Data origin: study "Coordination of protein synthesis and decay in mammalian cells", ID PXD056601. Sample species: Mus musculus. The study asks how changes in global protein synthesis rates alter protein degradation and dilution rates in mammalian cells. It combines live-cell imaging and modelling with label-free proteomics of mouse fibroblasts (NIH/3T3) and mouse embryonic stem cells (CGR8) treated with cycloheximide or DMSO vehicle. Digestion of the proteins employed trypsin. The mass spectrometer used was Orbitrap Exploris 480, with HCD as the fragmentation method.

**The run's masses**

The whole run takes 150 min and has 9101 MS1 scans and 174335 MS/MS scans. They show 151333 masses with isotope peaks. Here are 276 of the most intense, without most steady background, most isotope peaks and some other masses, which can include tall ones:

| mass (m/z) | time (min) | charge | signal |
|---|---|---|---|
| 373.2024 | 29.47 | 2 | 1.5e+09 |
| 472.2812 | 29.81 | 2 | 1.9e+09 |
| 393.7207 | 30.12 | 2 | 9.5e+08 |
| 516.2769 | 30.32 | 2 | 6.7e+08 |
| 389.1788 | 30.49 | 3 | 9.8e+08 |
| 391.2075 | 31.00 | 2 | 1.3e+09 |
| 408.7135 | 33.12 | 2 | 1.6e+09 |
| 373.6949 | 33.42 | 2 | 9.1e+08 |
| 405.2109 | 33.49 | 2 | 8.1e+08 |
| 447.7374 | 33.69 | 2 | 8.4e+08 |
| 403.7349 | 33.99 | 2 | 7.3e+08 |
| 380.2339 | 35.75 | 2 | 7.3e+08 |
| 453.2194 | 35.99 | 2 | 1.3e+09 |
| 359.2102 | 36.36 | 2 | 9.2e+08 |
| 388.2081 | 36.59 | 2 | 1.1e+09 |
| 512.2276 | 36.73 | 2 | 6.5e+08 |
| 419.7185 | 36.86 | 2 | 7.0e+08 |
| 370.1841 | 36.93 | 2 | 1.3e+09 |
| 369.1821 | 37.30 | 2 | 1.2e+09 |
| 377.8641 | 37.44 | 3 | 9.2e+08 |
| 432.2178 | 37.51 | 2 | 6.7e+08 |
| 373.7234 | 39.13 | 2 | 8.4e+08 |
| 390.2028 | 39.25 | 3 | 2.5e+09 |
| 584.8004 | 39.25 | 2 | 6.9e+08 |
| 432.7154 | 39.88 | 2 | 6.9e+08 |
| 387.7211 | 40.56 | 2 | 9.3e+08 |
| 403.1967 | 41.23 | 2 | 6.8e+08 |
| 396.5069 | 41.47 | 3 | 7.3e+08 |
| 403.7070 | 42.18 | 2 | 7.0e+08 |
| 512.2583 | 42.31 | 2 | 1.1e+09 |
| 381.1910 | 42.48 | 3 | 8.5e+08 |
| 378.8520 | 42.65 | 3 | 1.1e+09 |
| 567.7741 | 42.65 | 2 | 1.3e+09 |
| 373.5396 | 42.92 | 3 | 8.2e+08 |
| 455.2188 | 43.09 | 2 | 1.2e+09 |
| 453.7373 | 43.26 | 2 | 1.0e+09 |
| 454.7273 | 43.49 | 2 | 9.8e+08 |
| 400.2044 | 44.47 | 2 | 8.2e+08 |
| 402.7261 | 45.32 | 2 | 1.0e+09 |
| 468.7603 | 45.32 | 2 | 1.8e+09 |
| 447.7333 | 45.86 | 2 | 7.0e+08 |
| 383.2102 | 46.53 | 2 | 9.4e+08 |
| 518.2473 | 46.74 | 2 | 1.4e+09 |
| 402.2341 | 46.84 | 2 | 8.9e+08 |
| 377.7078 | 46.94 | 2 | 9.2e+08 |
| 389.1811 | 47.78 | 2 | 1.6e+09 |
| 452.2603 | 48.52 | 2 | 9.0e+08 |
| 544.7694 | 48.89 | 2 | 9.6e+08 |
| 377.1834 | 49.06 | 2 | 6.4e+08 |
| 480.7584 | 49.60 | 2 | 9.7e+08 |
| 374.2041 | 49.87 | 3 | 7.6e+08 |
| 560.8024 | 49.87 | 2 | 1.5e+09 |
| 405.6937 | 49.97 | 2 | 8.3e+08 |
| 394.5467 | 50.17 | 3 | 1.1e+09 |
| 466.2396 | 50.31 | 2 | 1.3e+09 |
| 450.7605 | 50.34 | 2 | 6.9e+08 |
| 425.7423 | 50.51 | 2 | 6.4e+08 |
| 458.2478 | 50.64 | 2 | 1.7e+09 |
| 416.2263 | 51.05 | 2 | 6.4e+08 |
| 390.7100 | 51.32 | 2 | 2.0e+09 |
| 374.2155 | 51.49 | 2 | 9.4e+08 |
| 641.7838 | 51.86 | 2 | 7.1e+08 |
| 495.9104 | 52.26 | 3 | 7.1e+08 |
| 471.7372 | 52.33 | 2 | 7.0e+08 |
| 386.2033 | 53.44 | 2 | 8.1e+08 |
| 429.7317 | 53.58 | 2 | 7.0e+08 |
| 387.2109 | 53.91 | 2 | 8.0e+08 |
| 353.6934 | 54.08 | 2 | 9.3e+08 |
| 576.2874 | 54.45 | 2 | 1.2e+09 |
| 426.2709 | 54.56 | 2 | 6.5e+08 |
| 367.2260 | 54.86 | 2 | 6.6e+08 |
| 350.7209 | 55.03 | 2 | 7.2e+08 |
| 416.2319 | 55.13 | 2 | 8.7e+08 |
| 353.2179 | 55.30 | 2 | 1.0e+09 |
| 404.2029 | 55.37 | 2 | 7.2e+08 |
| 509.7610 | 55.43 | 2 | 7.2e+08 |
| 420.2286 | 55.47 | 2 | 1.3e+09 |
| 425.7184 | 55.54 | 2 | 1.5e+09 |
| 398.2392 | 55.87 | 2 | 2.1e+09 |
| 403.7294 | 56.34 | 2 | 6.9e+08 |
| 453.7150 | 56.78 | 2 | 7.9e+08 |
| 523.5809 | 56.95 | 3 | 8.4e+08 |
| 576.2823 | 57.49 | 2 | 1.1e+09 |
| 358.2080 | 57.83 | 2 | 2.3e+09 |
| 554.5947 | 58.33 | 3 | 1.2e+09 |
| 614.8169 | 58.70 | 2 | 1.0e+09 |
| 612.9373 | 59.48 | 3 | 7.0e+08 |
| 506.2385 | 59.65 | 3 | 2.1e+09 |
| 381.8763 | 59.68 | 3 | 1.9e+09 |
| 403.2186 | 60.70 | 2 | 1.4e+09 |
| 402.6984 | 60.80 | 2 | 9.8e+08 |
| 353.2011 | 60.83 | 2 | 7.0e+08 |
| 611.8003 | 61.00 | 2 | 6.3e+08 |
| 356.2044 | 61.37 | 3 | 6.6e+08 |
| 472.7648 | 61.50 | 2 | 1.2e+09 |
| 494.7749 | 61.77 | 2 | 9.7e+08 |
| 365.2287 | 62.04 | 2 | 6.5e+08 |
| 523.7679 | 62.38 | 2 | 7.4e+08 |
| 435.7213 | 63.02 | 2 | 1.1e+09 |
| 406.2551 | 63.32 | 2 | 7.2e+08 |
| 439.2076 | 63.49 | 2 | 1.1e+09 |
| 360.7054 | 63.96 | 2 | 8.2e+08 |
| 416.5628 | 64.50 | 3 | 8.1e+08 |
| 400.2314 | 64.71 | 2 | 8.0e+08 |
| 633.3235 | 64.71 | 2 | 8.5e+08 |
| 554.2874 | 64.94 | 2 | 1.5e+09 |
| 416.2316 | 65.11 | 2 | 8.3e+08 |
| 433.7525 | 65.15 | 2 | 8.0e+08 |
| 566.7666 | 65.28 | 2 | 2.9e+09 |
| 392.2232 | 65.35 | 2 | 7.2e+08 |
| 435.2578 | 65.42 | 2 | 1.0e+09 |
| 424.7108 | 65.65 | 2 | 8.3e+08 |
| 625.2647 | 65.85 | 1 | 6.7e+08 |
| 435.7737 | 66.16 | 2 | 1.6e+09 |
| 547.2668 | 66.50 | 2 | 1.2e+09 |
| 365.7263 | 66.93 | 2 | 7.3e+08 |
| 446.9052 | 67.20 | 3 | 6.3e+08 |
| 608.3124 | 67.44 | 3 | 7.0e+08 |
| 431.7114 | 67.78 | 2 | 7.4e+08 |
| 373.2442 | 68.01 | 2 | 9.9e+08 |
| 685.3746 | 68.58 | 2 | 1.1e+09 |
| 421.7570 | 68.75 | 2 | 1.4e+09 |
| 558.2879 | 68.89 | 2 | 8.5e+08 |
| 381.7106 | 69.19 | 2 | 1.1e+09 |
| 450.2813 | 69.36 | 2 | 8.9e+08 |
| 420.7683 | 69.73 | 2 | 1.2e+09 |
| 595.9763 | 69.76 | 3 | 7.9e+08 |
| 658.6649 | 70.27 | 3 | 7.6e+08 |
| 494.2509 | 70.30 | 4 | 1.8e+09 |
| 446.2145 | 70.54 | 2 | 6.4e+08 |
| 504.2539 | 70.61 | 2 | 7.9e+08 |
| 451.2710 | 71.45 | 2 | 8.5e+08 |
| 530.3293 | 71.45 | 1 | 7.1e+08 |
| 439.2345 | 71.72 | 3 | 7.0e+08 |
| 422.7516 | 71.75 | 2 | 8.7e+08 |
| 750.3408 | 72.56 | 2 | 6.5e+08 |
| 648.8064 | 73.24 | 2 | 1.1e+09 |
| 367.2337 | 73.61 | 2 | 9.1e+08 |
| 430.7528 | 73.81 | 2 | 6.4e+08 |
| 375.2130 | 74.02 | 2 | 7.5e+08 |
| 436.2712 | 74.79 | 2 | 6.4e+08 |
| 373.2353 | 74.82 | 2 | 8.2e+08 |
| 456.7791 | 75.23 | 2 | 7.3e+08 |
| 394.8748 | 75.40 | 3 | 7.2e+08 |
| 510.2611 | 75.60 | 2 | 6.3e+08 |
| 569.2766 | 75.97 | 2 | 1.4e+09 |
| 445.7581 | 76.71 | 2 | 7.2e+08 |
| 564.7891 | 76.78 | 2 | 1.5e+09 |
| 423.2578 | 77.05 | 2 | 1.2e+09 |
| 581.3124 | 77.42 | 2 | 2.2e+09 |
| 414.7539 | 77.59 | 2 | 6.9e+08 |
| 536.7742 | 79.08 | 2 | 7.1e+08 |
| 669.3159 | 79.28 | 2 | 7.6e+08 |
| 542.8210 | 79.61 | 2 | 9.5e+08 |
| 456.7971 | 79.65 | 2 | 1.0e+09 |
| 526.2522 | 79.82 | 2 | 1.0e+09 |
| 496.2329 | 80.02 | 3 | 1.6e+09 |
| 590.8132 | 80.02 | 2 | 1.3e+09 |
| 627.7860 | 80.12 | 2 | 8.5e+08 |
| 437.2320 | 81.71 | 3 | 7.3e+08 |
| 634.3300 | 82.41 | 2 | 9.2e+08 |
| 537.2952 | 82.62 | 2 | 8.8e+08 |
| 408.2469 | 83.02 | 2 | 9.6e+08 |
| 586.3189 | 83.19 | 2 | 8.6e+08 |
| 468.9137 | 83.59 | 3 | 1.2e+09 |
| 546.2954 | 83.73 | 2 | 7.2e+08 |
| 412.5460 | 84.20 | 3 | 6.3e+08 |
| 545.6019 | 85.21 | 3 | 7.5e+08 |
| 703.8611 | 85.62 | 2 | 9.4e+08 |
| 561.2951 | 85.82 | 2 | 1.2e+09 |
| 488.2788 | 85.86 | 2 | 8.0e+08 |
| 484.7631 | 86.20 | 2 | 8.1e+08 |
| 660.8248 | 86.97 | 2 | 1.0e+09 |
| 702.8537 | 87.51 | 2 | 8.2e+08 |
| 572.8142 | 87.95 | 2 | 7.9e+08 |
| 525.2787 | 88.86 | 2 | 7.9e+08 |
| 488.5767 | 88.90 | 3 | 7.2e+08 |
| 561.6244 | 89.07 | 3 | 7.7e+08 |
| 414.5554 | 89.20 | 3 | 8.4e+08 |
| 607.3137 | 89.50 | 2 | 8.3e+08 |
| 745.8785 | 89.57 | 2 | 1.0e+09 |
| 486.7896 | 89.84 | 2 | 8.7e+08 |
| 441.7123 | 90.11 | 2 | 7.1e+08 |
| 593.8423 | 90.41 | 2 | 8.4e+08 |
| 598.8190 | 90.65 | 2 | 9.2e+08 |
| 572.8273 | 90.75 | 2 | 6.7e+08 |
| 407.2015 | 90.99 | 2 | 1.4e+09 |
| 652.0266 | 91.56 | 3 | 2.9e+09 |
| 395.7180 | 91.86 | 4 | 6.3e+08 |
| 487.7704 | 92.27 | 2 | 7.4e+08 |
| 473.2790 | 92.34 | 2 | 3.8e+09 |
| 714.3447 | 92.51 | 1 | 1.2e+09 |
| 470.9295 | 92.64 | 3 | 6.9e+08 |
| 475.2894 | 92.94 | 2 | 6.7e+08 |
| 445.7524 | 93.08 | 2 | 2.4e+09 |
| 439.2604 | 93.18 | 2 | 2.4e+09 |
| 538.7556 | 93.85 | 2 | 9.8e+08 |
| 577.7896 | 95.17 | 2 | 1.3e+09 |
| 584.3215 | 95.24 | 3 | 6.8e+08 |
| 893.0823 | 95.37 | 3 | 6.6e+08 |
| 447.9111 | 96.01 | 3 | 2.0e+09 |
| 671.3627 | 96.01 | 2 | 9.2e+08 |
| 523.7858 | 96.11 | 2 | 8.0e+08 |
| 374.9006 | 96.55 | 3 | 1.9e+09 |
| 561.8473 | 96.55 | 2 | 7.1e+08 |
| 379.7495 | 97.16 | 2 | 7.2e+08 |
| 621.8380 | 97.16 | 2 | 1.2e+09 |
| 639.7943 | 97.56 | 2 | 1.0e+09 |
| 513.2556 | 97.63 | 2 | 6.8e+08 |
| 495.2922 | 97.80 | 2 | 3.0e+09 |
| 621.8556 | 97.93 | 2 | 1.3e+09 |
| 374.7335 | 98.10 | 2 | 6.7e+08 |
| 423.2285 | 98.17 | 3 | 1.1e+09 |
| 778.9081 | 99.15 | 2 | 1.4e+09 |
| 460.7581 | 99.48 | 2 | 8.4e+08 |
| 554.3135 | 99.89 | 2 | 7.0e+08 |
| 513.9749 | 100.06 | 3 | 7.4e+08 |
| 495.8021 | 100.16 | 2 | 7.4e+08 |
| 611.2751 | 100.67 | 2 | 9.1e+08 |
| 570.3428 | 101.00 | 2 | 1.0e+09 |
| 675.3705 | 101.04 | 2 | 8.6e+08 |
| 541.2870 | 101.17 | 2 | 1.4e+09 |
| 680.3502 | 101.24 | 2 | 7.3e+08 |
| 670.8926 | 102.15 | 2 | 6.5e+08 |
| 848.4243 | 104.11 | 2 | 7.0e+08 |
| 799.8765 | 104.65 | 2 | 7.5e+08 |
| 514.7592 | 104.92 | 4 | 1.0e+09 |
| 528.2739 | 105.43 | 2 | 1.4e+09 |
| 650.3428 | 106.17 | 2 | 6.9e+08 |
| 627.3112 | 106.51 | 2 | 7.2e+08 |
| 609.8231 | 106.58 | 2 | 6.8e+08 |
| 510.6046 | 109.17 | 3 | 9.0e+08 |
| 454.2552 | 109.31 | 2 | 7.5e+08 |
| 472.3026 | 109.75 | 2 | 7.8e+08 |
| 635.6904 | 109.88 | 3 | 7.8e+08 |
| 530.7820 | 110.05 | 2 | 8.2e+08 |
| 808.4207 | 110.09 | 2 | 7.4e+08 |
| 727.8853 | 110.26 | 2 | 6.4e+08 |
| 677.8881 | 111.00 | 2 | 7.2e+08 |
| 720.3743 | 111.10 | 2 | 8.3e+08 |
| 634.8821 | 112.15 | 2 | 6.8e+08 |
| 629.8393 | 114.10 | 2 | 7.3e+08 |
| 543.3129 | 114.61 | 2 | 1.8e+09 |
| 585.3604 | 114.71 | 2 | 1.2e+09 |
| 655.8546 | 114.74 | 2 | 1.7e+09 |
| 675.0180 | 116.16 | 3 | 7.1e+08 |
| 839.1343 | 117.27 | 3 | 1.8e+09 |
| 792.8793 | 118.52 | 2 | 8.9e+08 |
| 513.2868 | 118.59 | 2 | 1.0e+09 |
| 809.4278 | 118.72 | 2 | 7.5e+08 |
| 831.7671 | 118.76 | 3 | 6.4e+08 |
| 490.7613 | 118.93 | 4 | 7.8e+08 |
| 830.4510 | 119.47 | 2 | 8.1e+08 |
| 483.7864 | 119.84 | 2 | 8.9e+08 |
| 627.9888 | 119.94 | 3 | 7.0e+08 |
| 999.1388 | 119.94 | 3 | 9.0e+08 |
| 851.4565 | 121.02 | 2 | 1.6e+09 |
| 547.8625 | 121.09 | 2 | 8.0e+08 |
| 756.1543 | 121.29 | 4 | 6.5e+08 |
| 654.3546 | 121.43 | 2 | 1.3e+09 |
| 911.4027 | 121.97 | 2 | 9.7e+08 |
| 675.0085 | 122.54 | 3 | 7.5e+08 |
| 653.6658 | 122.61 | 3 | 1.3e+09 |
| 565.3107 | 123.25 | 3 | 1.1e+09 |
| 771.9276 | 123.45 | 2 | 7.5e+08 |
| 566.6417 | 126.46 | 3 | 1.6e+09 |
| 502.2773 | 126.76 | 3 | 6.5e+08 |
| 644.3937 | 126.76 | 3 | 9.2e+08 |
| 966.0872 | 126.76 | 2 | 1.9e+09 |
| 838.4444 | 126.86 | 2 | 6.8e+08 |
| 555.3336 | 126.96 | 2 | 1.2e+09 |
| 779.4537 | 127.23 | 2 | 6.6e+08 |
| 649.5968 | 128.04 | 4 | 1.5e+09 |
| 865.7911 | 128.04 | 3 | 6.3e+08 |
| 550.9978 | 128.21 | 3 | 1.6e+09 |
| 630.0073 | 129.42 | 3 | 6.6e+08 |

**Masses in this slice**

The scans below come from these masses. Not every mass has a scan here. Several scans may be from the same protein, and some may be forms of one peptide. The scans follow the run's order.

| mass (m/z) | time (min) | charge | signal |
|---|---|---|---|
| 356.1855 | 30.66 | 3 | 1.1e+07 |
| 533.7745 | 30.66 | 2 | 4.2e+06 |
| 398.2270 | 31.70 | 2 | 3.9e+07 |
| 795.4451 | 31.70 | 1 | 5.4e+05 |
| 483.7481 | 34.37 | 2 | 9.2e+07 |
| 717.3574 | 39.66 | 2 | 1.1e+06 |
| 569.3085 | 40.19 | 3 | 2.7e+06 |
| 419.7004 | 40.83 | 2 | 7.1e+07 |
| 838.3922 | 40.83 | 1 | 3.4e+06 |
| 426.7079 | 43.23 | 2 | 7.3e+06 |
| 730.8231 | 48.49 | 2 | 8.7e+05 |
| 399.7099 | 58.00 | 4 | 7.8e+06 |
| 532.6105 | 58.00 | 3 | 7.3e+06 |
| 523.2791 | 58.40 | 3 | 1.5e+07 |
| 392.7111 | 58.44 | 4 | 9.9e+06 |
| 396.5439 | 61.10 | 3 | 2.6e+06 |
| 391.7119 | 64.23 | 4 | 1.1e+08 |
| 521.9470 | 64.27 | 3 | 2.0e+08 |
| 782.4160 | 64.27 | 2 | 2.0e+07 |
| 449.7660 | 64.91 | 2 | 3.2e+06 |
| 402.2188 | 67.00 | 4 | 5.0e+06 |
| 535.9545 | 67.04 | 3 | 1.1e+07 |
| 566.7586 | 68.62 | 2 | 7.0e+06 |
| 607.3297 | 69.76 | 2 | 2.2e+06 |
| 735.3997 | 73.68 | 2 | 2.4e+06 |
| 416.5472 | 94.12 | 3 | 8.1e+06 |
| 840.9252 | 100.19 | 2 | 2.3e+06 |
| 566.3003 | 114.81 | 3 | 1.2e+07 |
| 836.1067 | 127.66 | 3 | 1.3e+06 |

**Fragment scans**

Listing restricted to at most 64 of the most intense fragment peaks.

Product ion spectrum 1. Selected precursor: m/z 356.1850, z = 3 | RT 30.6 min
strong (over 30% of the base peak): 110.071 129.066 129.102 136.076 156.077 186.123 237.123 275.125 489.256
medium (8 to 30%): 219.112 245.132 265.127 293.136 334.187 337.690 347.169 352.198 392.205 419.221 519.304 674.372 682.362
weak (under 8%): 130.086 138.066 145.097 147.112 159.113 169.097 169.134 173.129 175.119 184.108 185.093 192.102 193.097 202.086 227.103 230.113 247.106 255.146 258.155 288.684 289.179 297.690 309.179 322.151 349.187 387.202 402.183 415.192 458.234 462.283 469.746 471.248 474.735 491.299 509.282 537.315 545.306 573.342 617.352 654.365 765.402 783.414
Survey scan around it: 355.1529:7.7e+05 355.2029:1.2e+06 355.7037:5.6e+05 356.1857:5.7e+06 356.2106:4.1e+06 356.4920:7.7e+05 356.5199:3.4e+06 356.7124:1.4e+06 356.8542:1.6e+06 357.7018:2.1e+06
Peak identities: 156.077 (y1 +H), 293.136 (y2 +H), 392.205 (y3 +V), 489.256 (y4 +P), 245.132 (y4²⁺), 617.352 (y5 +K), 309.179 (y5²⁺), 674.372 (y6 +G), 337.690 (y6²⁺), 419.221 (y7²⁺ +Y), 469.746 (y8²⁺ +T), 129.066 (b2 +GA), 230.113 (b3 +T), 138.066 (y1-H2O), 275.125 (y2-H2O), 471.248 (y4-H2O), 186.123 (internal GK), 334.187 (internal PVH), 349.187 (internal YGK), 462.283 (internal KPVH), 110.071 (imm H), 136.076 (imm Y)
Leading candidate: GATYGKPVHH
How sure: 0.99

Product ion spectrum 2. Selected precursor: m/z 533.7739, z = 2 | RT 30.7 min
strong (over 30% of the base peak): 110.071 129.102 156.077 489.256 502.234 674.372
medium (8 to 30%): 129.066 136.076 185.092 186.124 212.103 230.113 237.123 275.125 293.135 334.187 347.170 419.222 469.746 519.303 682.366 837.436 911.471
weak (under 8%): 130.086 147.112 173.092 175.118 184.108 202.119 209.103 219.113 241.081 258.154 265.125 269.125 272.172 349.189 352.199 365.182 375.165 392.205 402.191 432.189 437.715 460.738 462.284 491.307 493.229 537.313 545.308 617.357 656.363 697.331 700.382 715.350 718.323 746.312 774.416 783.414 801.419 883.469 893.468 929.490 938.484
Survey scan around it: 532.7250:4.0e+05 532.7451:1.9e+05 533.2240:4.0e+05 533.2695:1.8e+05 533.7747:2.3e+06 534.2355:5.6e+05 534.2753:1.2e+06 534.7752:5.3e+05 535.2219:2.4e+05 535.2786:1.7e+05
Same neutral mass as scan 1, at another charge and at about the same time. The peaks in common include that scan's y1, y2, y3, y4, y5, y6, y7²⁺ and y8²⁺.
Peak identities: 156.077 (y1 +H), 293.135 (y2 +H), 392.205 (y3 +V), 489.256 (y4 +P), 617.357 (y5 +K), 674.372 (y6 +G), 837.436 (y7 +Y), 419.222 (y7²⁺), 938.484 (y8 +T), 469.746 (y8²⁺), 129.066 (b2 +GA), 230.113 (b3 +T), 774.416 (b8), 911.471 (b9 +H), 275.125 (y2-H2O), 460.738 (y8-H2O²⁺), 212.103 (b3-H2O), 375.165 (b4-H2O), 432.189 (b5-H2O), 893.468 (b9-H2O), 202.119 (a3), 173.092 (internal AT), 186.124 (internal GK), 334.187 (internal PVH), 349.189 (internal YGK), 462.284 (internal KPVH), 110.071 (imm H), 136.076 (imm Y)
Leading candidate: GATYGKPVHH
How sure: 0.99

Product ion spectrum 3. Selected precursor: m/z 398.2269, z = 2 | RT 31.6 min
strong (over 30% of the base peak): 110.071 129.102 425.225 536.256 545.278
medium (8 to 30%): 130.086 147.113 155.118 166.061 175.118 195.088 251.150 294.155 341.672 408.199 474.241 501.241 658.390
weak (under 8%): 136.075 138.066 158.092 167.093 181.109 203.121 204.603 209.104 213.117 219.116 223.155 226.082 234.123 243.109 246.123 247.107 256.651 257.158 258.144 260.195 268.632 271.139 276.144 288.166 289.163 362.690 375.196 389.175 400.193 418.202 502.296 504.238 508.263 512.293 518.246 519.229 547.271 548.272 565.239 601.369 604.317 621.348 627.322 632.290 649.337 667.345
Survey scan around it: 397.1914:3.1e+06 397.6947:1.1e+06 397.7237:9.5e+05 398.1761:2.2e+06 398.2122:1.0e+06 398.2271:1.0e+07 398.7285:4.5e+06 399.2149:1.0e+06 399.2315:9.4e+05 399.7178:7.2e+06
Peak identities: 147.113 (y1 +K), 260.195 (y2 +L), 502.296 (y4 +NQ), 601.369 (y5 +V), 658.390 (y6 +G), 195.088 (b2 +HG), 294.155 (b3 +V), 408.199 (b4 +N), 204.603 (b4²⁺), 536.256 (b5 +Q), 268.632 (b5²⁺), 649.337 (b6 +L), 129.102 (y1-H2O), 130.086 (y1-NH3), 276.144 (b3-H2O), 518.246 (b5-H2O), 519.229 (b5-NH3), 167.093 (a2), 508.263 (a5), 621.348 (a6), 243.109 (internal NQ), 271.139 (internal GVN), 110.071 (imm H)
Leading candidate: HGVNQLK
How sure: 0.99

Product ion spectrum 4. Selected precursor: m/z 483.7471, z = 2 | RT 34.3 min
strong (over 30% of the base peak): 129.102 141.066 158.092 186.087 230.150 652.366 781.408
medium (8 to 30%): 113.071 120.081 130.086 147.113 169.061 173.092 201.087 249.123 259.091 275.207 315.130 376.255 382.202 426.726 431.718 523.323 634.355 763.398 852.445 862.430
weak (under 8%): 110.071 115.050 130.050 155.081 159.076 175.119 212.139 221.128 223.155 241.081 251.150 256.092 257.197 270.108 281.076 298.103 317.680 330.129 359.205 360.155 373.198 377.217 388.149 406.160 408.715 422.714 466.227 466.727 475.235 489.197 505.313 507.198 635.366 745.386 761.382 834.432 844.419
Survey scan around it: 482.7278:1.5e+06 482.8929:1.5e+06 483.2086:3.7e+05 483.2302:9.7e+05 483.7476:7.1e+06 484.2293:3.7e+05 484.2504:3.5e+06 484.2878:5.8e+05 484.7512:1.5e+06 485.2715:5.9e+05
Peak identities: 147.113 (y1 +K), 275.207 (y2 +K), 376.255 (y3 +T), 523.323 (y4 +F), 652.366 (y5 +E), 781.408 (y6 +E), 852.445 (y7 +A), 426.726 (y7²⁺), 186.087 (b2 +NA), 315.130 (b3 +E), 129.102 (y1-H2O), 130.086 (y1-NH3), 257.197 (y2-H2O), 505.313 (y4-H2O), 634.355 (y5-H2O), 317.680 (y5-H2O²⁺), 763.398 (y6-H2O), 382.202 (y6-H2O²⁺), 834.432 (y7-H2O), 169.061 (b2-NH3), 298.103 (b3-NH3), 158.092 (a2), 475.235 (precursor-NH3²⁺), 173.092 (internal AE-CO), 201.087 (internal AE), 212.139 (internal TK-H2O), 221.128 (internal FT-CO), 230.150 (internal TK), 241.081 (internal EE-H2O), 249.123 (internal FT), 259.091 (internal EE), 330.129 (internal AEE), 359.205 (internal FTK-H2O), 377.217 (internal FTK), 388.149 (internal EEF-H2O), 406.160 (internal EEF), 120.081 (imm F)
Leading candidate: NAEEFTKK
How sure: 0.99

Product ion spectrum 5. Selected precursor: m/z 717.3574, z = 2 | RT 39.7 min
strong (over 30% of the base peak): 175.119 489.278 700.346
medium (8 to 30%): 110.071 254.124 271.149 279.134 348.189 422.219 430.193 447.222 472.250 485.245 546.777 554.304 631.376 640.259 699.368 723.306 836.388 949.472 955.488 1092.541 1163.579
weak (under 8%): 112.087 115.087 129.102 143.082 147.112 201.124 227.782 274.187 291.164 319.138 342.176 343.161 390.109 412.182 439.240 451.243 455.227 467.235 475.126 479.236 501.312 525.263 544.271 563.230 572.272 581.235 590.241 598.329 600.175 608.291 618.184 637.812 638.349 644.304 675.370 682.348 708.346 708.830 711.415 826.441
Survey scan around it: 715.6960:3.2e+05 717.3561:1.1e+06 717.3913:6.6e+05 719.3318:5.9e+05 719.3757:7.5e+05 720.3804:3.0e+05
Peak identities: 147.112 (y1 +K), 291.164 (y3 +SG), 348.189 (y4 +G), 485.245 (y5 +H), 598.329 (y6 +I), 711.415 (y7 +I), 826.441 (y8 +D), 955.488 (y9 +E), 1092.541 (y10 +H), 546.777 (y10²⁺), 1163.579 (y11 +A), 143.082 (b2 +AA), 342.176 (b4 +QA), 479.236 (b5 +H), 723.306 (b7 +ED), 836.388 (b8 +I), 949.472 (b9 +I), 644.304 (b13²⁺), 129.102 (y1-H2O), 467.235 (y5-H2O), 637.812 (y12-NH3²⁺), 115.087 (a2), 451.243 (a5), 110.071 (imm H)
Leading candidate: AAQAHEDIIHGSGK
How sure: 0.99

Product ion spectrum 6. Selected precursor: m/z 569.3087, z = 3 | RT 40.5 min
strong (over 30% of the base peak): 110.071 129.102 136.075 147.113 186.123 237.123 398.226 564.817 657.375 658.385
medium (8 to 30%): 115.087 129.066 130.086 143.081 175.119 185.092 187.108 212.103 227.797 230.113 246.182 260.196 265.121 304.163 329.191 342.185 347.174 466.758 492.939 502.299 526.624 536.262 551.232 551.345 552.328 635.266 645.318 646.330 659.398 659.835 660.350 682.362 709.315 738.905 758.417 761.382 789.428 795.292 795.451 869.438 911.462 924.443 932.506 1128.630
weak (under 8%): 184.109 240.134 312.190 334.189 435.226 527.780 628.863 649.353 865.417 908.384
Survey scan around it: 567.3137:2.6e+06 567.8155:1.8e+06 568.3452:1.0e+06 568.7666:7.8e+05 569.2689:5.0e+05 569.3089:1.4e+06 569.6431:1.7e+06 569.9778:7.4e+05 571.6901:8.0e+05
Compared with scan 2, this peptide measures about 639.37 Da heavier. Shared peaks include scan 2's b2, b3 and b9. Shifted by that mass, divided by the ion's charge: that scan's y1 to 795.451 (y7 here), y2 to 932.506 (y8 here), y4 to 1128.630 (y10 here), y7²⁺ to 738.905 (y13²⁺ here), y8²⁺ to 789.428 (y14²⁺ here).
Peak identities: 147.113 (y1 +K), 260.196 (y2 +L), 502.299 (y4 +NQ), 658.385 (y6 +GV), 795.451 (y7 +H), 398.226 (y7²⁺), 932.506 (y8 +H), 466.758 (y8²⁺), 1128.630 (y10 +PV), 564.817 (y10²⁺), 628.863 (y11²⁺ +K), 657.375 (y12²⁺ +G), 738.905 (y13²⁺ +Y), 492.939 (y13³⁺), 789.428 (y14²⁺ +T), 526.624 (y14³⁺), 129.066 (b2 +GA), 230.113 (b3 +T), 911.462 (b9), 659.835 (b13²⁺), 129.102 (y1-H2O), 130.086 (y1-NH3), 212.103 (b3-H2O), 186.123 (internal GK), 334.189 (internal PVH), 110.071 (imm H), 136.075 (imm Y)
Leading candidate: GATYGKPVHHGVNQLK
How sure: 0.99

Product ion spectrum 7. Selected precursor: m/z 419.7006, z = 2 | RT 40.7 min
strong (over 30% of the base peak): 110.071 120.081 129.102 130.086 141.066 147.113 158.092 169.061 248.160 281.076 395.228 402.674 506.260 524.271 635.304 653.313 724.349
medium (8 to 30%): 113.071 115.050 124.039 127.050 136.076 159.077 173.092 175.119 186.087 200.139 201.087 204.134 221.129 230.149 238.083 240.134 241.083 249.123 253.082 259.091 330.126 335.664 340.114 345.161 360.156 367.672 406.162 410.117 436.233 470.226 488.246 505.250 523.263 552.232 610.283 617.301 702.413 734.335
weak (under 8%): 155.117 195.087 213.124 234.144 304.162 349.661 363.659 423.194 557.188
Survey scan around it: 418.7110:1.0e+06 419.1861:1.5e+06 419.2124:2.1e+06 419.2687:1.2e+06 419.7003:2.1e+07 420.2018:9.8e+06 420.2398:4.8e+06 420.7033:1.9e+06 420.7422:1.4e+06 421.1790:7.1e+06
Relative to scan 4, this peptide measures about 128.09 Da lighter. Recurring here: scan 4's b2 and y1. Shifted by that mass: scan 4's y3 to 248.160 (y2 here), y4 to 395.228 (y3 here), y5 to 524.271 (y4 here), y6 to 653.313 (y5 here), y7 to 724.349 (y6 here).
Peak identities: 147.113 (y1 +K), 248.160 (y2 +T), 395.228 (y3 +F), 524.271 (y4 +E), 653.313 (y5 +E), 724.349 (y6 +A), 186.087 (b2 +NA), 129.102 (y1-H2O), 130.086 (y1-NH3), 230.149 (y2-H2O), 506.260 (y4-H2O), 635.304 (y5-H2O), 169.061 (b2-NH3), 158.092 (a2), 173.092 (internal AE-CO), 201.087 (internal AE), 221.129 (internal FT-CO), 241.083 (internal EE-H2O), 249.123 (internal FT), 259.091 (internal EE), 330.126 (internal AEE), 406.162 (internal EEF), 120.081 (imm F)
Leading candidate: NAEEFTK
How sure: 0.99

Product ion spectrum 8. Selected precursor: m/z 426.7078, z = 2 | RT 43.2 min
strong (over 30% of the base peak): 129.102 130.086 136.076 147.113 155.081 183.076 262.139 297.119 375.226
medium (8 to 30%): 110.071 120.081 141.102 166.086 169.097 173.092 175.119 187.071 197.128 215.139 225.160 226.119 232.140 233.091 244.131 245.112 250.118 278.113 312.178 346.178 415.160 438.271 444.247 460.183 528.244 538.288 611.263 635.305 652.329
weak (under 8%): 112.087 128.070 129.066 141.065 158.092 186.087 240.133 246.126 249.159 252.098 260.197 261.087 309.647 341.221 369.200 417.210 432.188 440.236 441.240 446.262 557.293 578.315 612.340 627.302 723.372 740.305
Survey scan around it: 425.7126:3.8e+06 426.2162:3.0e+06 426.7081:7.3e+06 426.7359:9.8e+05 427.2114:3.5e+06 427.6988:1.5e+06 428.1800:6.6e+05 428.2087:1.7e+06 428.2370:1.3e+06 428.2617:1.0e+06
Peak identities: 147.113 (y1 +K), 262.139 (y2 +D), 375.226 (y3 +I), 538.288 (y4 +Y), 652.329 (y5 +N), 723.372 (y6 +A), 129.102 (y1-H2O), 130.086 (y1-NH3), 244.131 (y2-H2O), 245.112 (y2-NH3), 635.305 (y5-NH3), 183.076 (b2-H2O), 297.119 (b3-H2O), 460.183 (b4-H2O), 173.092 (a2), 158.092 (internal AN-CO), 186.087 (internal AN), 250.118 (internal NY-CO), 278.113 (internal NY), 136.076 (imm Y)
Leading candidate: EANYIDK
How sure: 0.99

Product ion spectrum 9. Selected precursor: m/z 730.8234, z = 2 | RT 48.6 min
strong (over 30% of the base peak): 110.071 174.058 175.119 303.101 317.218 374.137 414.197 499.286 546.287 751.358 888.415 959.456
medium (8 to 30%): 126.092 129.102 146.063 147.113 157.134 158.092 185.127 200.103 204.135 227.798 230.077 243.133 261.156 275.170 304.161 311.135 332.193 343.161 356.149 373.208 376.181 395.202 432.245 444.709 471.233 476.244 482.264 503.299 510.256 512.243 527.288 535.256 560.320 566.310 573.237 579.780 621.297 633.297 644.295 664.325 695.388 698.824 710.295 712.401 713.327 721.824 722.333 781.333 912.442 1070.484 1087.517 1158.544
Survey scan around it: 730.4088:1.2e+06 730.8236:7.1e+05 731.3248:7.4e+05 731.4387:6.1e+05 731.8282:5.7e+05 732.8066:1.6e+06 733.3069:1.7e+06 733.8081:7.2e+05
Peak identities: 175.119 (y1 +R), 304.161 (y2 +E), 476.244 (y4 +AT), 664.325 (y6 +ST), 751.358 (y7 +S), 376.181 (y7²⁺), 888.415 (y8 +H), 444.709 (y8²⁺), 959.456 (y9 +A), 1087.517 (y10 +Q), 1158.544 (y11 +A), 579.780 (y11²⁺), 644.295 (y12²⁺ +E), 174.058 (b1 +[+42.0106]-M), 303.101 (b2 +E), 374.137 (b3 +A), 573.237 (b5 +QA), 710.295 (b6 +H), 158.092 (y1-NH3), 471.233 (y9-H2O²⁺), 1070.484 (y10-NH3), 535.256 (y10-H2O²⁺), 146.063 (a1), 721.824 (precursor-H2O²⁺), 200.103 (internal AQ), 110.071 (imm H)
Leading candidate: [+42.0106]-MEAQAHSSTATER
How sure: 0.99

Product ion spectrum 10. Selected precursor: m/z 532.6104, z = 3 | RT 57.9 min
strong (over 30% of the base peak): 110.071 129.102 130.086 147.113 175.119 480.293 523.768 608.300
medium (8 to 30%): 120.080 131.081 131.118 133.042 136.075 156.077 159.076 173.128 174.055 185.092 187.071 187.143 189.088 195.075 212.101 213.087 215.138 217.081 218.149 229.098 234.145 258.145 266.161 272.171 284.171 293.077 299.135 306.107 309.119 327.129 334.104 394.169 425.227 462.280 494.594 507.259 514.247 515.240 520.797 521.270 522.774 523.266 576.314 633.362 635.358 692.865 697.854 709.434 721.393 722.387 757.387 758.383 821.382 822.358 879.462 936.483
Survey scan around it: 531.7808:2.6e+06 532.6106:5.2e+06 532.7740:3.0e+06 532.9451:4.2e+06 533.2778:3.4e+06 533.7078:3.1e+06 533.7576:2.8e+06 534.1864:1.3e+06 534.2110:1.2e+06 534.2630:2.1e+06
Peak identities: 147.113 (y1 +K), 284.171 (y2 +H), 480.293 (y4 +PV), 709.434 (y6 +TK), 520.797 (y8²⁺ +W[+31.9898]I), 692.865 (y11²⁺ +DTQ), 494.594 (y12³⁺ +P), 212.101 (b2 +NP), 327.129 (b3 +D), 129.102 (y1-H2O), 130.086 (y1-NH3), 266.161 (y2-H2O), 462.280 (y4-H2O), 576.314 (y9-NH3²⁺), 195.075 (b2-NH3), 309.119 (b3-H2O), 299.135 (a3), 110.071 (imm H)
Leading candidate: NPDTQW[+31.9898]ITKPVHK
How sure: 0.85

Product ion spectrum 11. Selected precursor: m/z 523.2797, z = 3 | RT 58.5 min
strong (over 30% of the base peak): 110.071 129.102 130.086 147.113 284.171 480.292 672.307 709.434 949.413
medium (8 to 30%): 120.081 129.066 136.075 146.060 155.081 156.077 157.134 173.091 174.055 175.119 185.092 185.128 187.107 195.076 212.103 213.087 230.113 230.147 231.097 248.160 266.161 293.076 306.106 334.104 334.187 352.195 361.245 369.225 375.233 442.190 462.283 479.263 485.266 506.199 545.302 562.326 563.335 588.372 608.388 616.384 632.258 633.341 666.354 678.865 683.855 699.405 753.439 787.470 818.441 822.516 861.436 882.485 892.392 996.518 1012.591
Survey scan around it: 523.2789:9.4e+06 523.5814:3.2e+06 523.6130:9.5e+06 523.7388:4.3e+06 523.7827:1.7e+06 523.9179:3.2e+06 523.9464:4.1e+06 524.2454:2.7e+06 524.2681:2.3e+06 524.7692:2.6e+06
Relative to scan 10, this peptide measures about 27.99 Da lighter. Recurring here: scan 10's b2, y1, y2, y4 and y6. Moved by the same mass, divided by the ion's charge: scan 10's y11²⁺ to 678.865, y12³⁺ to 485.266.
Peak identities: 147.113 (y1 +K), 284.171 (y2 +H), 480.292 (y4 +PV), 608.388 (y5 +K), 709.434 (y6 +T), 822.516 (y7 +I), 1012.591 (y8 +W[+3.9949]), 678.865 (y11²⁺ +DTQ), 485.266 (y12³⁺ +P), 212.103 (b2 +NP), 129.102 (y1-H2O), 130.086 (y1-NH3), 266.161 (y2-H2O), 462.283 (y4-H2O), 195.076 (b2-NH3), 334.187 (internal PVH), 442.190 (internal PDTQ), 110.071 (imm H)
Leading candidate: NPDTQW[+3.9949]ITKPVHK
How sure: 0.90

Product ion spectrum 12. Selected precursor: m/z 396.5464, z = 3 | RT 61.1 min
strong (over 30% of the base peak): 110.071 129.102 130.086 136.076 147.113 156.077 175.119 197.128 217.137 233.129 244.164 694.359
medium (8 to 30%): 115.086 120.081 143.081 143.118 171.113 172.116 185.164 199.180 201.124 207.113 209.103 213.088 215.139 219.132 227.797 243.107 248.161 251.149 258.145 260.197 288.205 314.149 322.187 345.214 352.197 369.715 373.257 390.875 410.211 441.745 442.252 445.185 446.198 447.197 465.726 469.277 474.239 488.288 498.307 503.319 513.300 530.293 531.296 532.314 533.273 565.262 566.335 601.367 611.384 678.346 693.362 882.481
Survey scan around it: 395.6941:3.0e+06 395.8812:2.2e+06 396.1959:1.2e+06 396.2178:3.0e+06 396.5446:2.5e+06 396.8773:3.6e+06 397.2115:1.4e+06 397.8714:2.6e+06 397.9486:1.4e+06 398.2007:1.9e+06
Peak identities: 175.119 (y1 +R), 373.257 (y3 +VV), 488.288 (y4 +D), 601.367 (y5 +I), 369.715 (y6²⁺ +H), 882.481 (y8 +SG), 441.745 (y8²⁺), 143.081 (b2 +AA), 115.086 (a2), 445.185 (internal YSGH), 110.071 (imm H), 136.076 (imm Y)
Leading candidate: AAYSGHIDVVR
How sure: 0.90

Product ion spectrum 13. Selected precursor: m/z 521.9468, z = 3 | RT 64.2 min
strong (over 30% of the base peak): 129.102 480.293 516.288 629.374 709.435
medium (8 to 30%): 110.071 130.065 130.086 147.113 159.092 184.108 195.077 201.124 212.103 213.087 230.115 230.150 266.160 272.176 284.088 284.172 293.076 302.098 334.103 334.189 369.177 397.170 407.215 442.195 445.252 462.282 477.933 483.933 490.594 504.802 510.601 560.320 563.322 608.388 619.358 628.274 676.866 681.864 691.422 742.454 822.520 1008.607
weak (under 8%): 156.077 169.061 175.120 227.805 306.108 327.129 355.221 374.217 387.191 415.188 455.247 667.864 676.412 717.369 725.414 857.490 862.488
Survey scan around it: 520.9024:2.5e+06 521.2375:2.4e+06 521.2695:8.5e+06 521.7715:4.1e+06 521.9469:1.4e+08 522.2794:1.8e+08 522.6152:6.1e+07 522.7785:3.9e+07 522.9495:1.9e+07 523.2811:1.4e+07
Against scan 11, the neutral mass is about 4.00 Da lighter. Shared peaks include scan 11's b2, y1, y2, y4, y5, y6 and y7. Moved by the same mass, divided by the ion's charge: that scan's y8 to 1008.607, y11²⁺ to 676.866, y12³⁺ to 483.933.
Peak identities: 147.113 (y1 +K), 284.172 (y2 +H), 480.293 (y4 +PV), 608.388 (y5 +K), 709.435 (y6 +T), 355.221 (y6²⁺), 822.520 (y7 +I), 1008.607 (y8 +W), 504.802 (y8²⁺), 619.358 (y10²⁺ +TQ), 676.866 (y11²⁺ +D), 483.933 (y12³⁺ +P), 212.103 (b2 +NP), 327.129 (b3 +D), 129.102 (y1-H2O), 130.086 (y1-NH3), 266.160 (y2-H2O), 462.282 (y4-H2O), 691.422 (y6-H2O), 560.320 (y9-NH3²⁺), 667.864 (y11-H2O²⁺), 195.077 (b2-NH3), 184.108 (a2), 334.189 (internal PVH), 442.195 (internal PDTQ), 628.274 (internal PDTQW), 110.071 (imm H), 159.092 (imm W)
Leading candidate: NPDTQWITKPVHK
How sure: 0.99
Probably co-isolated: EGDLLAAQAR/2 at m/z 522.28, with 175.120 (y1), 302.098 (b3), 374.217 (y3), 445.252 (y4), 516.288 (y5), 629.374 (y6), 742.454 (y7), 857.490 (y8)

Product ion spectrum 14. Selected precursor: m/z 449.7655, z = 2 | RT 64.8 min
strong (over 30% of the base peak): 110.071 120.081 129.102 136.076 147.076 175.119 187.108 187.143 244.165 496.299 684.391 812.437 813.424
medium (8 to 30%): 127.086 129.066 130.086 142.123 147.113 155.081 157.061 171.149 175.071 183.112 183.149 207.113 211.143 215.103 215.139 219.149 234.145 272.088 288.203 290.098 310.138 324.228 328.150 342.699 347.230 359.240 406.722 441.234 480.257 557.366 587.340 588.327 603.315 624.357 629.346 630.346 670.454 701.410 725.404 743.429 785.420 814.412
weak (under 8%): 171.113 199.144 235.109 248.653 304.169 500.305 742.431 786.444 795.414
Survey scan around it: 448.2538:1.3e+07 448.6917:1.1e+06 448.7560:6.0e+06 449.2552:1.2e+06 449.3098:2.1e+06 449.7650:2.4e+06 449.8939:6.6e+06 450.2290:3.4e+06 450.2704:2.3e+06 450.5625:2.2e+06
Peak identities: 147.113 (y1 +K), 244.165 (y2 +P), 587.340 (y5 +TEL), 684.391 (y6 +P), 342.699 (y6²⁺), 215.139 (b2 +IT), 129.102 (y1-H2O), 130.086 (y1-NH3), 187.143 (a2)
Leading candidate: ITPTELPK
How sure: 0.90
Probably co-isolated: SSDVFSTQHALR/3 at m/z 449.89, with 175.071 (b2), 175.119 (y1), 288.203 (y2), 290.098 (b3), 359.240 (y3), 496.299 (y4), 624.357 (y5), 725.404 (y6), 812.437 (y7)

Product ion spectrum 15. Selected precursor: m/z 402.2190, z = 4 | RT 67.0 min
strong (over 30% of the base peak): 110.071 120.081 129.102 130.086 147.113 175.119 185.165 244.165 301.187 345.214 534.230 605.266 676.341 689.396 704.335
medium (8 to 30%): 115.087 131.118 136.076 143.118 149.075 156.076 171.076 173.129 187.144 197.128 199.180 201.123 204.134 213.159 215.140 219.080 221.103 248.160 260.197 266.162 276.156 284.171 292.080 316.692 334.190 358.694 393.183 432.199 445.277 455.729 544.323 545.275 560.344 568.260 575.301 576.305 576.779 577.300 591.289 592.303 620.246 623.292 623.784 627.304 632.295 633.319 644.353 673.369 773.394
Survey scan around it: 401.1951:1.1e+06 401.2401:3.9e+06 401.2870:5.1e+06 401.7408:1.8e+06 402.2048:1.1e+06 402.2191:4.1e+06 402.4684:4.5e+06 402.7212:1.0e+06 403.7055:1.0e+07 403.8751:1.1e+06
Peak identities: 147.113 (y1 +K), 284.171 (y2 +H), 545.275 (y4 +FN), 644.353 (y5 +V), 773.394 (y6 +E), 455.729 (y7²⁺ +H), 576.779 (y10²⁺ +NGA), 213.159 (b2 +LV), 129.102 (y1-H2O), 130.086 (y1-NH3), 266.162 (y2-H2O), 568.260 (y10-NH3²⁺), 632.295 (y11-NH3²⁺), 185.165 (a2), 110.071 (imm H), 120.081 (imm F)
Leading candidate: LVLQNGAHEVFNHK
How sure: 0.99

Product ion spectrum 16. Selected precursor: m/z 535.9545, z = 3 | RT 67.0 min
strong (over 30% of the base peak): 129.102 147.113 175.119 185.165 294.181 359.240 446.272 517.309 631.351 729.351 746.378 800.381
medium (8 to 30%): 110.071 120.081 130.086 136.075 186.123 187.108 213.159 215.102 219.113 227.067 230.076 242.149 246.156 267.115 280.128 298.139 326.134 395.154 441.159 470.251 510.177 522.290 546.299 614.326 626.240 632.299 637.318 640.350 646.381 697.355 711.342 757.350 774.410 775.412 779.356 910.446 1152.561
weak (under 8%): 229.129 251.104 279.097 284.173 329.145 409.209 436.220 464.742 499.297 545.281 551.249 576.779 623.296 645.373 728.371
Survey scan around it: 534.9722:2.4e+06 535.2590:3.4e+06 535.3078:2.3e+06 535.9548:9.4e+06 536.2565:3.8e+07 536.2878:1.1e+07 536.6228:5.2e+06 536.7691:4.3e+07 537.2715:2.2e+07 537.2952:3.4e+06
Same neutral mass as scan 15, in a different charge state and at about the same time. Recurring here: that scan's b2, y1, y2, y4 and y10²⁺.
Peak identities: 147.113 (y1 +K), 284.173 (y2 +H), 545.281 (y4 +FN), 910.446 (y7 +HEV), 1152.561 (y10 +NGA), 576.779 (y10²⁺), 697.355 (y12²⁺ +LQ), 213.159 (b2 +LV), 129.102 (y1-H2O), 130.086 (y1-NH3), 632.299 (y11-NH3²⁺), 522.290 (b10-H2O²⁺), 185.165 (a2), 110.071 (imm H), 120.081 (imm F)
Leading candidate: LVLQNGAHEVFNHK
How sure: 0.90
Probably co-isolated: SGKYDLDFK/2 at m/z 536.77, with 294.181 (y2), 409.209 (y3), 436.220 (b4), 551.249 (b5), 637.318 (y5), 779.356 (b7), 800.381 (y6)

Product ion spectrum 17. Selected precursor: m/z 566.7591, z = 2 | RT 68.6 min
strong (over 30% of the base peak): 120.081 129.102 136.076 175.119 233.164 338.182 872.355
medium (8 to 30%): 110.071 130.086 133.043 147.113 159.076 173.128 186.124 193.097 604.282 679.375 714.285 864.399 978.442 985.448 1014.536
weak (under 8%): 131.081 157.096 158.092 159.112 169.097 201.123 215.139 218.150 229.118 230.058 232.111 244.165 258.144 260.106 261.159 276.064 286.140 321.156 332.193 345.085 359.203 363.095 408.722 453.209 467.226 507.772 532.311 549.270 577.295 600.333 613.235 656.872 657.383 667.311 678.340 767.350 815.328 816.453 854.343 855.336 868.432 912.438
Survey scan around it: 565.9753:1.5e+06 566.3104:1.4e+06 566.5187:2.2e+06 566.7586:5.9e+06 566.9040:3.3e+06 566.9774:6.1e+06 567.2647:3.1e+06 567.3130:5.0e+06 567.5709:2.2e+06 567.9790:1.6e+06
Peak identities: 175.119 (y1 +R), 453.209 (y3 +YD), 613.235 (y4 +C[+57.0215]), 714.285 (y5 +T), 815.328 (y6 +T), 872.355 (y7 +G), 985.448 (y8 +L), 261.159 (b2 +FL), 158.092 (y1-NH3), 854.343 (y7-H2O), 855.336 (y7-NH3), 233.164 (a2), 120.081 (imm F), 133.043 (imm C(cam)), 136.076 (imm Y)
Leading candidate: FLGTTC[+57.0215]YDR
How sure: 0.95
Alternatives: FLGTTC[+57.0215]DYR (prob. 0.05)
These differ by one swap of neighbours.

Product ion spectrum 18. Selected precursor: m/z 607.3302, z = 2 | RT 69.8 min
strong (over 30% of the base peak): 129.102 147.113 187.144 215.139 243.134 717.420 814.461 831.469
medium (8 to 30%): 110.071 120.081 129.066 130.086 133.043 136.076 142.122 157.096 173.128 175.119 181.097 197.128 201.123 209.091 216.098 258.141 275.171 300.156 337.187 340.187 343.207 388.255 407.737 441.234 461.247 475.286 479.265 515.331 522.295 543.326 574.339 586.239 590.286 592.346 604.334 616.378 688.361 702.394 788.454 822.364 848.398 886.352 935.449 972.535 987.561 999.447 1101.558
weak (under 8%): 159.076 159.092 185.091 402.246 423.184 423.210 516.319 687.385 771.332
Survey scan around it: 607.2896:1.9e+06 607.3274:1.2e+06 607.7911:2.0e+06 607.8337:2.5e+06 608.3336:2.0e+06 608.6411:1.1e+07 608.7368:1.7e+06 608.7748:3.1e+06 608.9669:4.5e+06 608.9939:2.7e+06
Peak identities: 175.119 (y1 +R), 402.246 (y3 +QV), 515.331 (y4 +L), 616.378 (y5 +T), 717.420 (y6 +T), 831.469 (y7 +N), 987.561 (y9 +GV), 209.091 (b2-H2O)
Leading candidate: EPGVNTTLQVR
How sure: 0.90

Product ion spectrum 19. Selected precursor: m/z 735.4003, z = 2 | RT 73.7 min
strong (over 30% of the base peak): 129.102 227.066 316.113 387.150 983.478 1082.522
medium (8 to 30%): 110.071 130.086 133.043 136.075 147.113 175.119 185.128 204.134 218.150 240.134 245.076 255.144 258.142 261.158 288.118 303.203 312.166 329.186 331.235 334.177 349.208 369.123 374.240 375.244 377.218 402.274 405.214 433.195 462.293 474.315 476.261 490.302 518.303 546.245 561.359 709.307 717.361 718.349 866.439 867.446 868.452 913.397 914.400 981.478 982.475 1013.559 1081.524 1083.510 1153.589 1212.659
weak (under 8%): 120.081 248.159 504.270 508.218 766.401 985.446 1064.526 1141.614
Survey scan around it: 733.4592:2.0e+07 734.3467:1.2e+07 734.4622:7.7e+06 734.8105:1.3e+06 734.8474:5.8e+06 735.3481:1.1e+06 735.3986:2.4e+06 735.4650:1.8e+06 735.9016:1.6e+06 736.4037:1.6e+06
Peak identities: no ion series assigned
Leading candidate: no confident match

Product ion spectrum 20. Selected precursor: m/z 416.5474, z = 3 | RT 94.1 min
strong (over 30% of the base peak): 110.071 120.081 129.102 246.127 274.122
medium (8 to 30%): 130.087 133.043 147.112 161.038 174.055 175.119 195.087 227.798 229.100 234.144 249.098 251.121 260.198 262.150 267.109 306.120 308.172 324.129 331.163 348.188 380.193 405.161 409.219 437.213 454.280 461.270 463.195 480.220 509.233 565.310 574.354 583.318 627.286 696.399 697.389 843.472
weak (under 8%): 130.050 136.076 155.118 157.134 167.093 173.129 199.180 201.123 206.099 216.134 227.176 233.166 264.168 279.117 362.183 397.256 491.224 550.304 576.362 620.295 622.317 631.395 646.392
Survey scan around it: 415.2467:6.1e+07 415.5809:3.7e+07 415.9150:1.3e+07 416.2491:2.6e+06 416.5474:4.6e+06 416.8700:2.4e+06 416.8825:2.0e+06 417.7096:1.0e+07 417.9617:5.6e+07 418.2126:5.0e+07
Peak identities: 147.112 (y1 +K), 260.198 (y2 +L), 397.256 (y3 +H), 454.280 (y4 +G), 583.318 (y5 +E), 696.399 (y6 +L), 843.472 (y7 +F), 274.122 (b2 +C[+57.0215]I), 405.161 (b3 +M), 129.102 (y1-H2O), 130.087 (y1-NH3), 565.310 (y5-H2O), 133.043 (a1), 246.127 (a2), 167.093 (internal GH-CO), 195.087 (internal GH), 251.121 (internal MF-CO), 279.117 (internal MF), 306.120 (internal EGH-H2O), 308.172 (internal GHL), 324.129 (internal EGH), 437.213 (internal LEGH), 110.071 (imm H), 120.081 (imm F)
Leading candidate: C[+57.0215]IMFLEGHLK
How sure: 0.99

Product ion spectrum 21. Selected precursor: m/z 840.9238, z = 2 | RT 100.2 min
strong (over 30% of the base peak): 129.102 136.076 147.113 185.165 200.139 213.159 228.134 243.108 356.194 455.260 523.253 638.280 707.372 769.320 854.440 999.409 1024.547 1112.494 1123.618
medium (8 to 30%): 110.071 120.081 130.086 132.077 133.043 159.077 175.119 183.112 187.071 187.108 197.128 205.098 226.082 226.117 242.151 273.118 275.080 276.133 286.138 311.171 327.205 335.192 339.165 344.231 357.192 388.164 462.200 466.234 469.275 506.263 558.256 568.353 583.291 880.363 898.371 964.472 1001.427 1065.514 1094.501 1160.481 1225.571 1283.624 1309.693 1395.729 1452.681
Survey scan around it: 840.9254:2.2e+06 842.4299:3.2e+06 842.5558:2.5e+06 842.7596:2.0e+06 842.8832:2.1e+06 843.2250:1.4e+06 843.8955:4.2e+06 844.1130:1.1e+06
Peak identities: 147.113 (y1 +K), 707.372 (y6), 854.440 (y7 +F), 1024.547 (y9 +GL), 1123.618 (y10 +V), 1395.729 (y13 +SGQ), 187.071 (b2 +GE), 286.138 (b3 +V), 558.256 (b6 +SGQ), 129.102 (y1-H2O), 130.086 (y1-NH3), 506.263 (y4-NH3), 159.077 (a2), 273.118 (internal SGQ), 462.200 (internal PSNY), 120.081 (imm F), 136.076 (imm Y)
Leading candidate: GEVSGQVGLFPSNYVK
How sure: 0.90
Probably co-isolated: VINQILTEMDGMSTK/2 at m/z 840.42, with 213.159 (b2), 327.205 (b3), 335.192 (y3), 455.260 (b4), 466.234 (y4), 523.253 (y5), 638.280 (y6), 769.320 (y7), 898.371 (y8), 999.409 (y9), 1112.494 (y10)

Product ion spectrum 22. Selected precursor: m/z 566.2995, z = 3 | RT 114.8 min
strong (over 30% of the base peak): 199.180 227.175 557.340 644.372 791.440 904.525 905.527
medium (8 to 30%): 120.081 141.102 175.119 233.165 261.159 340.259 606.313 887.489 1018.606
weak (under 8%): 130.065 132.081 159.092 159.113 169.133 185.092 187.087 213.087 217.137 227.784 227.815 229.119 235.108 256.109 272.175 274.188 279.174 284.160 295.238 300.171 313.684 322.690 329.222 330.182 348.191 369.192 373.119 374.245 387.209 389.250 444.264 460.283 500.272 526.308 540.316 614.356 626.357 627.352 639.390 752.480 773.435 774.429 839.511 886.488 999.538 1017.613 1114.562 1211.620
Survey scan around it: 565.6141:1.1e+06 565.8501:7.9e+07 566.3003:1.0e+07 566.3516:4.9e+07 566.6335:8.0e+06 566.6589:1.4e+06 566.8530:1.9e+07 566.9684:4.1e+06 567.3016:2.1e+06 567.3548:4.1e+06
Peak identities: 175.119 (y1 +R), 389.250 (y3 +TL), 526.308 (y4 +H), 639.390 (y5 +L), 752.480 (y6 +L), 839.511 (y7 +S), 999.538 (y8 +C[+57.0215]), 500.272 (y8²⁺), 1114.562 (y9 +D), 1211.620 (y10 +P), 606.313 (y10²⁺), 300.171 (b2 +LW), 369.192 (b3-H2O), 272.175 (a2), 159.092 (imm W)
Leading candidate: LWSVPDC[+57.0215]SLLHTLR
How sure: 0.90

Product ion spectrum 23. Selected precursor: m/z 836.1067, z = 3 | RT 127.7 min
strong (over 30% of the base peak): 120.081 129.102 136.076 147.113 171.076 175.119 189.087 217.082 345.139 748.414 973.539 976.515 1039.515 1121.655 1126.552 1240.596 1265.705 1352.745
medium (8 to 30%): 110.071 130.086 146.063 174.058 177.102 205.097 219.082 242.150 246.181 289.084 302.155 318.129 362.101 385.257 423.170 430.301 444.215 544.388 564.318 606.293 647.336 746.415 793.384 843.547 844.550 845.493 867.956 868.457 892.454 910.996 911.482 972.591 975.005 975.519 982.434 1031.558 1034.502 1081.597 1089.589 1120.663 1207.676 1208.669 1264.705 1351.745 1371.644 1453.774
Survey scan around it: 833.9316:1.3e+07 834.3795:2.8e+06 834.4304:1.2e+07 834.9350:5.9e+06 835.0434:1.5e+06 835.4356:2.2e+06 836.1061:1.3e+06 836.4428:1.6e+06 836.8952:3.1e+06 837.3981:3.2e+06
Peak identities: 175.119 (y1 +R), 385.257 (y3 +PL), 748.414 (y6 +PEH), 867.956 (y15²⁺), 911.482 (y16²⁺ +S), 975.519 (y17²⁺ +Q), 1081.597 (y19²⁺ +VI), 217.082 (b2 +TD), 345.139 (b3 +Q), 444.215 (b4 +V), 868.457 (b8-NH3), 1264.705 (b12-NH3), 189.087 (a2), 110.071 (imm H)
Leading candidate: TDQVIQSLIALVNDPEPEHPLR with a sodium ion in place of a proton (+21.982 Da) (unlocalised)
How sure: 0.40

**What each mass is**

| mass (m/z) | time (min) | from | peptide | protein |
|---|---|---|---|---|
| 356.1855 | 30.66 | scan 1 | GATYGKPVHH | Rpl15 |
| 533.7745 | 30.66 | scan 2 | GATYGKPVHH | Rpl15 |
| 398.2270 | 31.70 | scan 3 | HGVNQLK | Rpl15 |
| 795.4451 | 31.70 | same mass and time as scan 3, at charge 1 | HGVNQLK | Rpl15 |
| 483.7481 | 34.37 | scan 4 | NAEEFTKK | Ube2l3 |
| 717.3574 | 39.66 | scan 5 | AAQAHEDIIHGSGK | Cryz |
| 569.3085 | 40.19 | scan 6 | GATYGKPVHHGVNQLK | Rpl15 |
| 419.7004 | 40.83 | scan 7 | NAEEFTK | Ube2l3 |
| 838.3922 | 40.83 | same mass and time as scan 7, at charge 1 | NAEEFTK | Ube2l3 |
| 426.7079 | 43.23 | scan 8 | EANYIDK | Cryz |
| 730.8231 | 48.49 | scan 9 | [+42.0106]-MEAQAHSSTATER | Gli3 |
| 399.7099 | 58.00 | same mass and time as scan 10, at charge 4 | NPDTQW[+31.9898]ITKPVHK | Rpl15 |
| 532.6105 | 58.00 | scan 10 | NPDTQW[+31.9898]ITKPVHK | Rpl15 |
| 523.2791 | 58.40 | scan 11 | NPDTQW[+3.9949]ITKPVHK | Rpl15 |
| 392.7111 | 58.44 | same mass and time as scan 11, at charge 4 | NPDTQW[+3.9949]ITKPVHK | Rpl15 |
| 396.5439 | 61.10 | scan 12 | AAYSGHIDVVR | Ankrd49 |
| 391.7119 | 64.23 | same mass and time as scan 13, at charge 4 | NPDTQWITKPVHK | Rpl15 |
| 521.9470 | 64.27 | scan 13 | NPDTQWITKPVHK | Rpl15 |
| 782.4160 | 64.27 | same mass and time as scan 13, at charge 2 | NPDTQWITKPVHK | Rpl15 |
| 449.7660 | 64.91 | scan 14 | ITPTELPK | Itsn1 |
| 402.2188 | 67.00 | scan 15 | LVLQNGAHEVFNHK | Cryz |
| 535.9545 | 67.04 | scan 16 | LVLQNGAHEVFNHK | Cryz |
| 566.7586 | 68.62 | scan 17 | FLGTTC[+57.0215]YDR | Prpf4 |
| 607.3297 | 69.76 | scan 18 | EPGVNTTLQVR | Micu2 |
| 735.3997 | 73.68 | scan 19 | unknown | - |
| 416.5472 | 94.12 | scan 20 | C[+57.0215]IMFLEGHLK | Prpf4 |
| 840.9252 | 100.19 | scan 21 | GEVSGQVGLFPSNYVK | Itsn1 |
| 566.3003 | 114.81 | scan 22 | LWSVPDC[+57.0215]SLLHTLR | Prpf4 |
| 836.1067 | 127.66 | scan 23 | TDQVIQSLIALVNDPEPEHPLR with a sodium ion in place of a proton (+21.982 Da); the site is not settled (only a guess) | Ube2l3 (or a close relative), if the peptide is right |

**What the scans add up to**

- Scans 1, 2, 3, 6, 10, 11 and 13: 4 peptides of Large ribosomal subunit protein eL15 (Rpl15, Q9CZM2). These scans cover residues 78-93 and 145-157 of its 204 residues.
- Scans 4 and 7: 2 peptides of Ubiquitin-conjugating enzyme E2 L3 (Ube2l3, P68037). These scans cover residues 139-146 of its 154 residues. Scan 23 may belong here too.
- Scans 5, 8, 15 and 16: 3 peptides of Quinone oxidoreductase (Cryz, P47199). These scans cover residues 188-208 and 310-323 of its 331 residues.
- Scans 14 and 21: 2 peptides of Intersectin-1 (Itsn1, Q9Z0R4). These scans cover residues 1136-1143 and 1188-1203 of its 1714 residues.
- Scans 17, 20 and 22: 3 peptides of U4/U6 small nuclear ribonucleoprotein Prp4 (Prpf4, Q9DAW6). These scans cover residues 256-269, 336-344 and 398-407 of its 521 residues.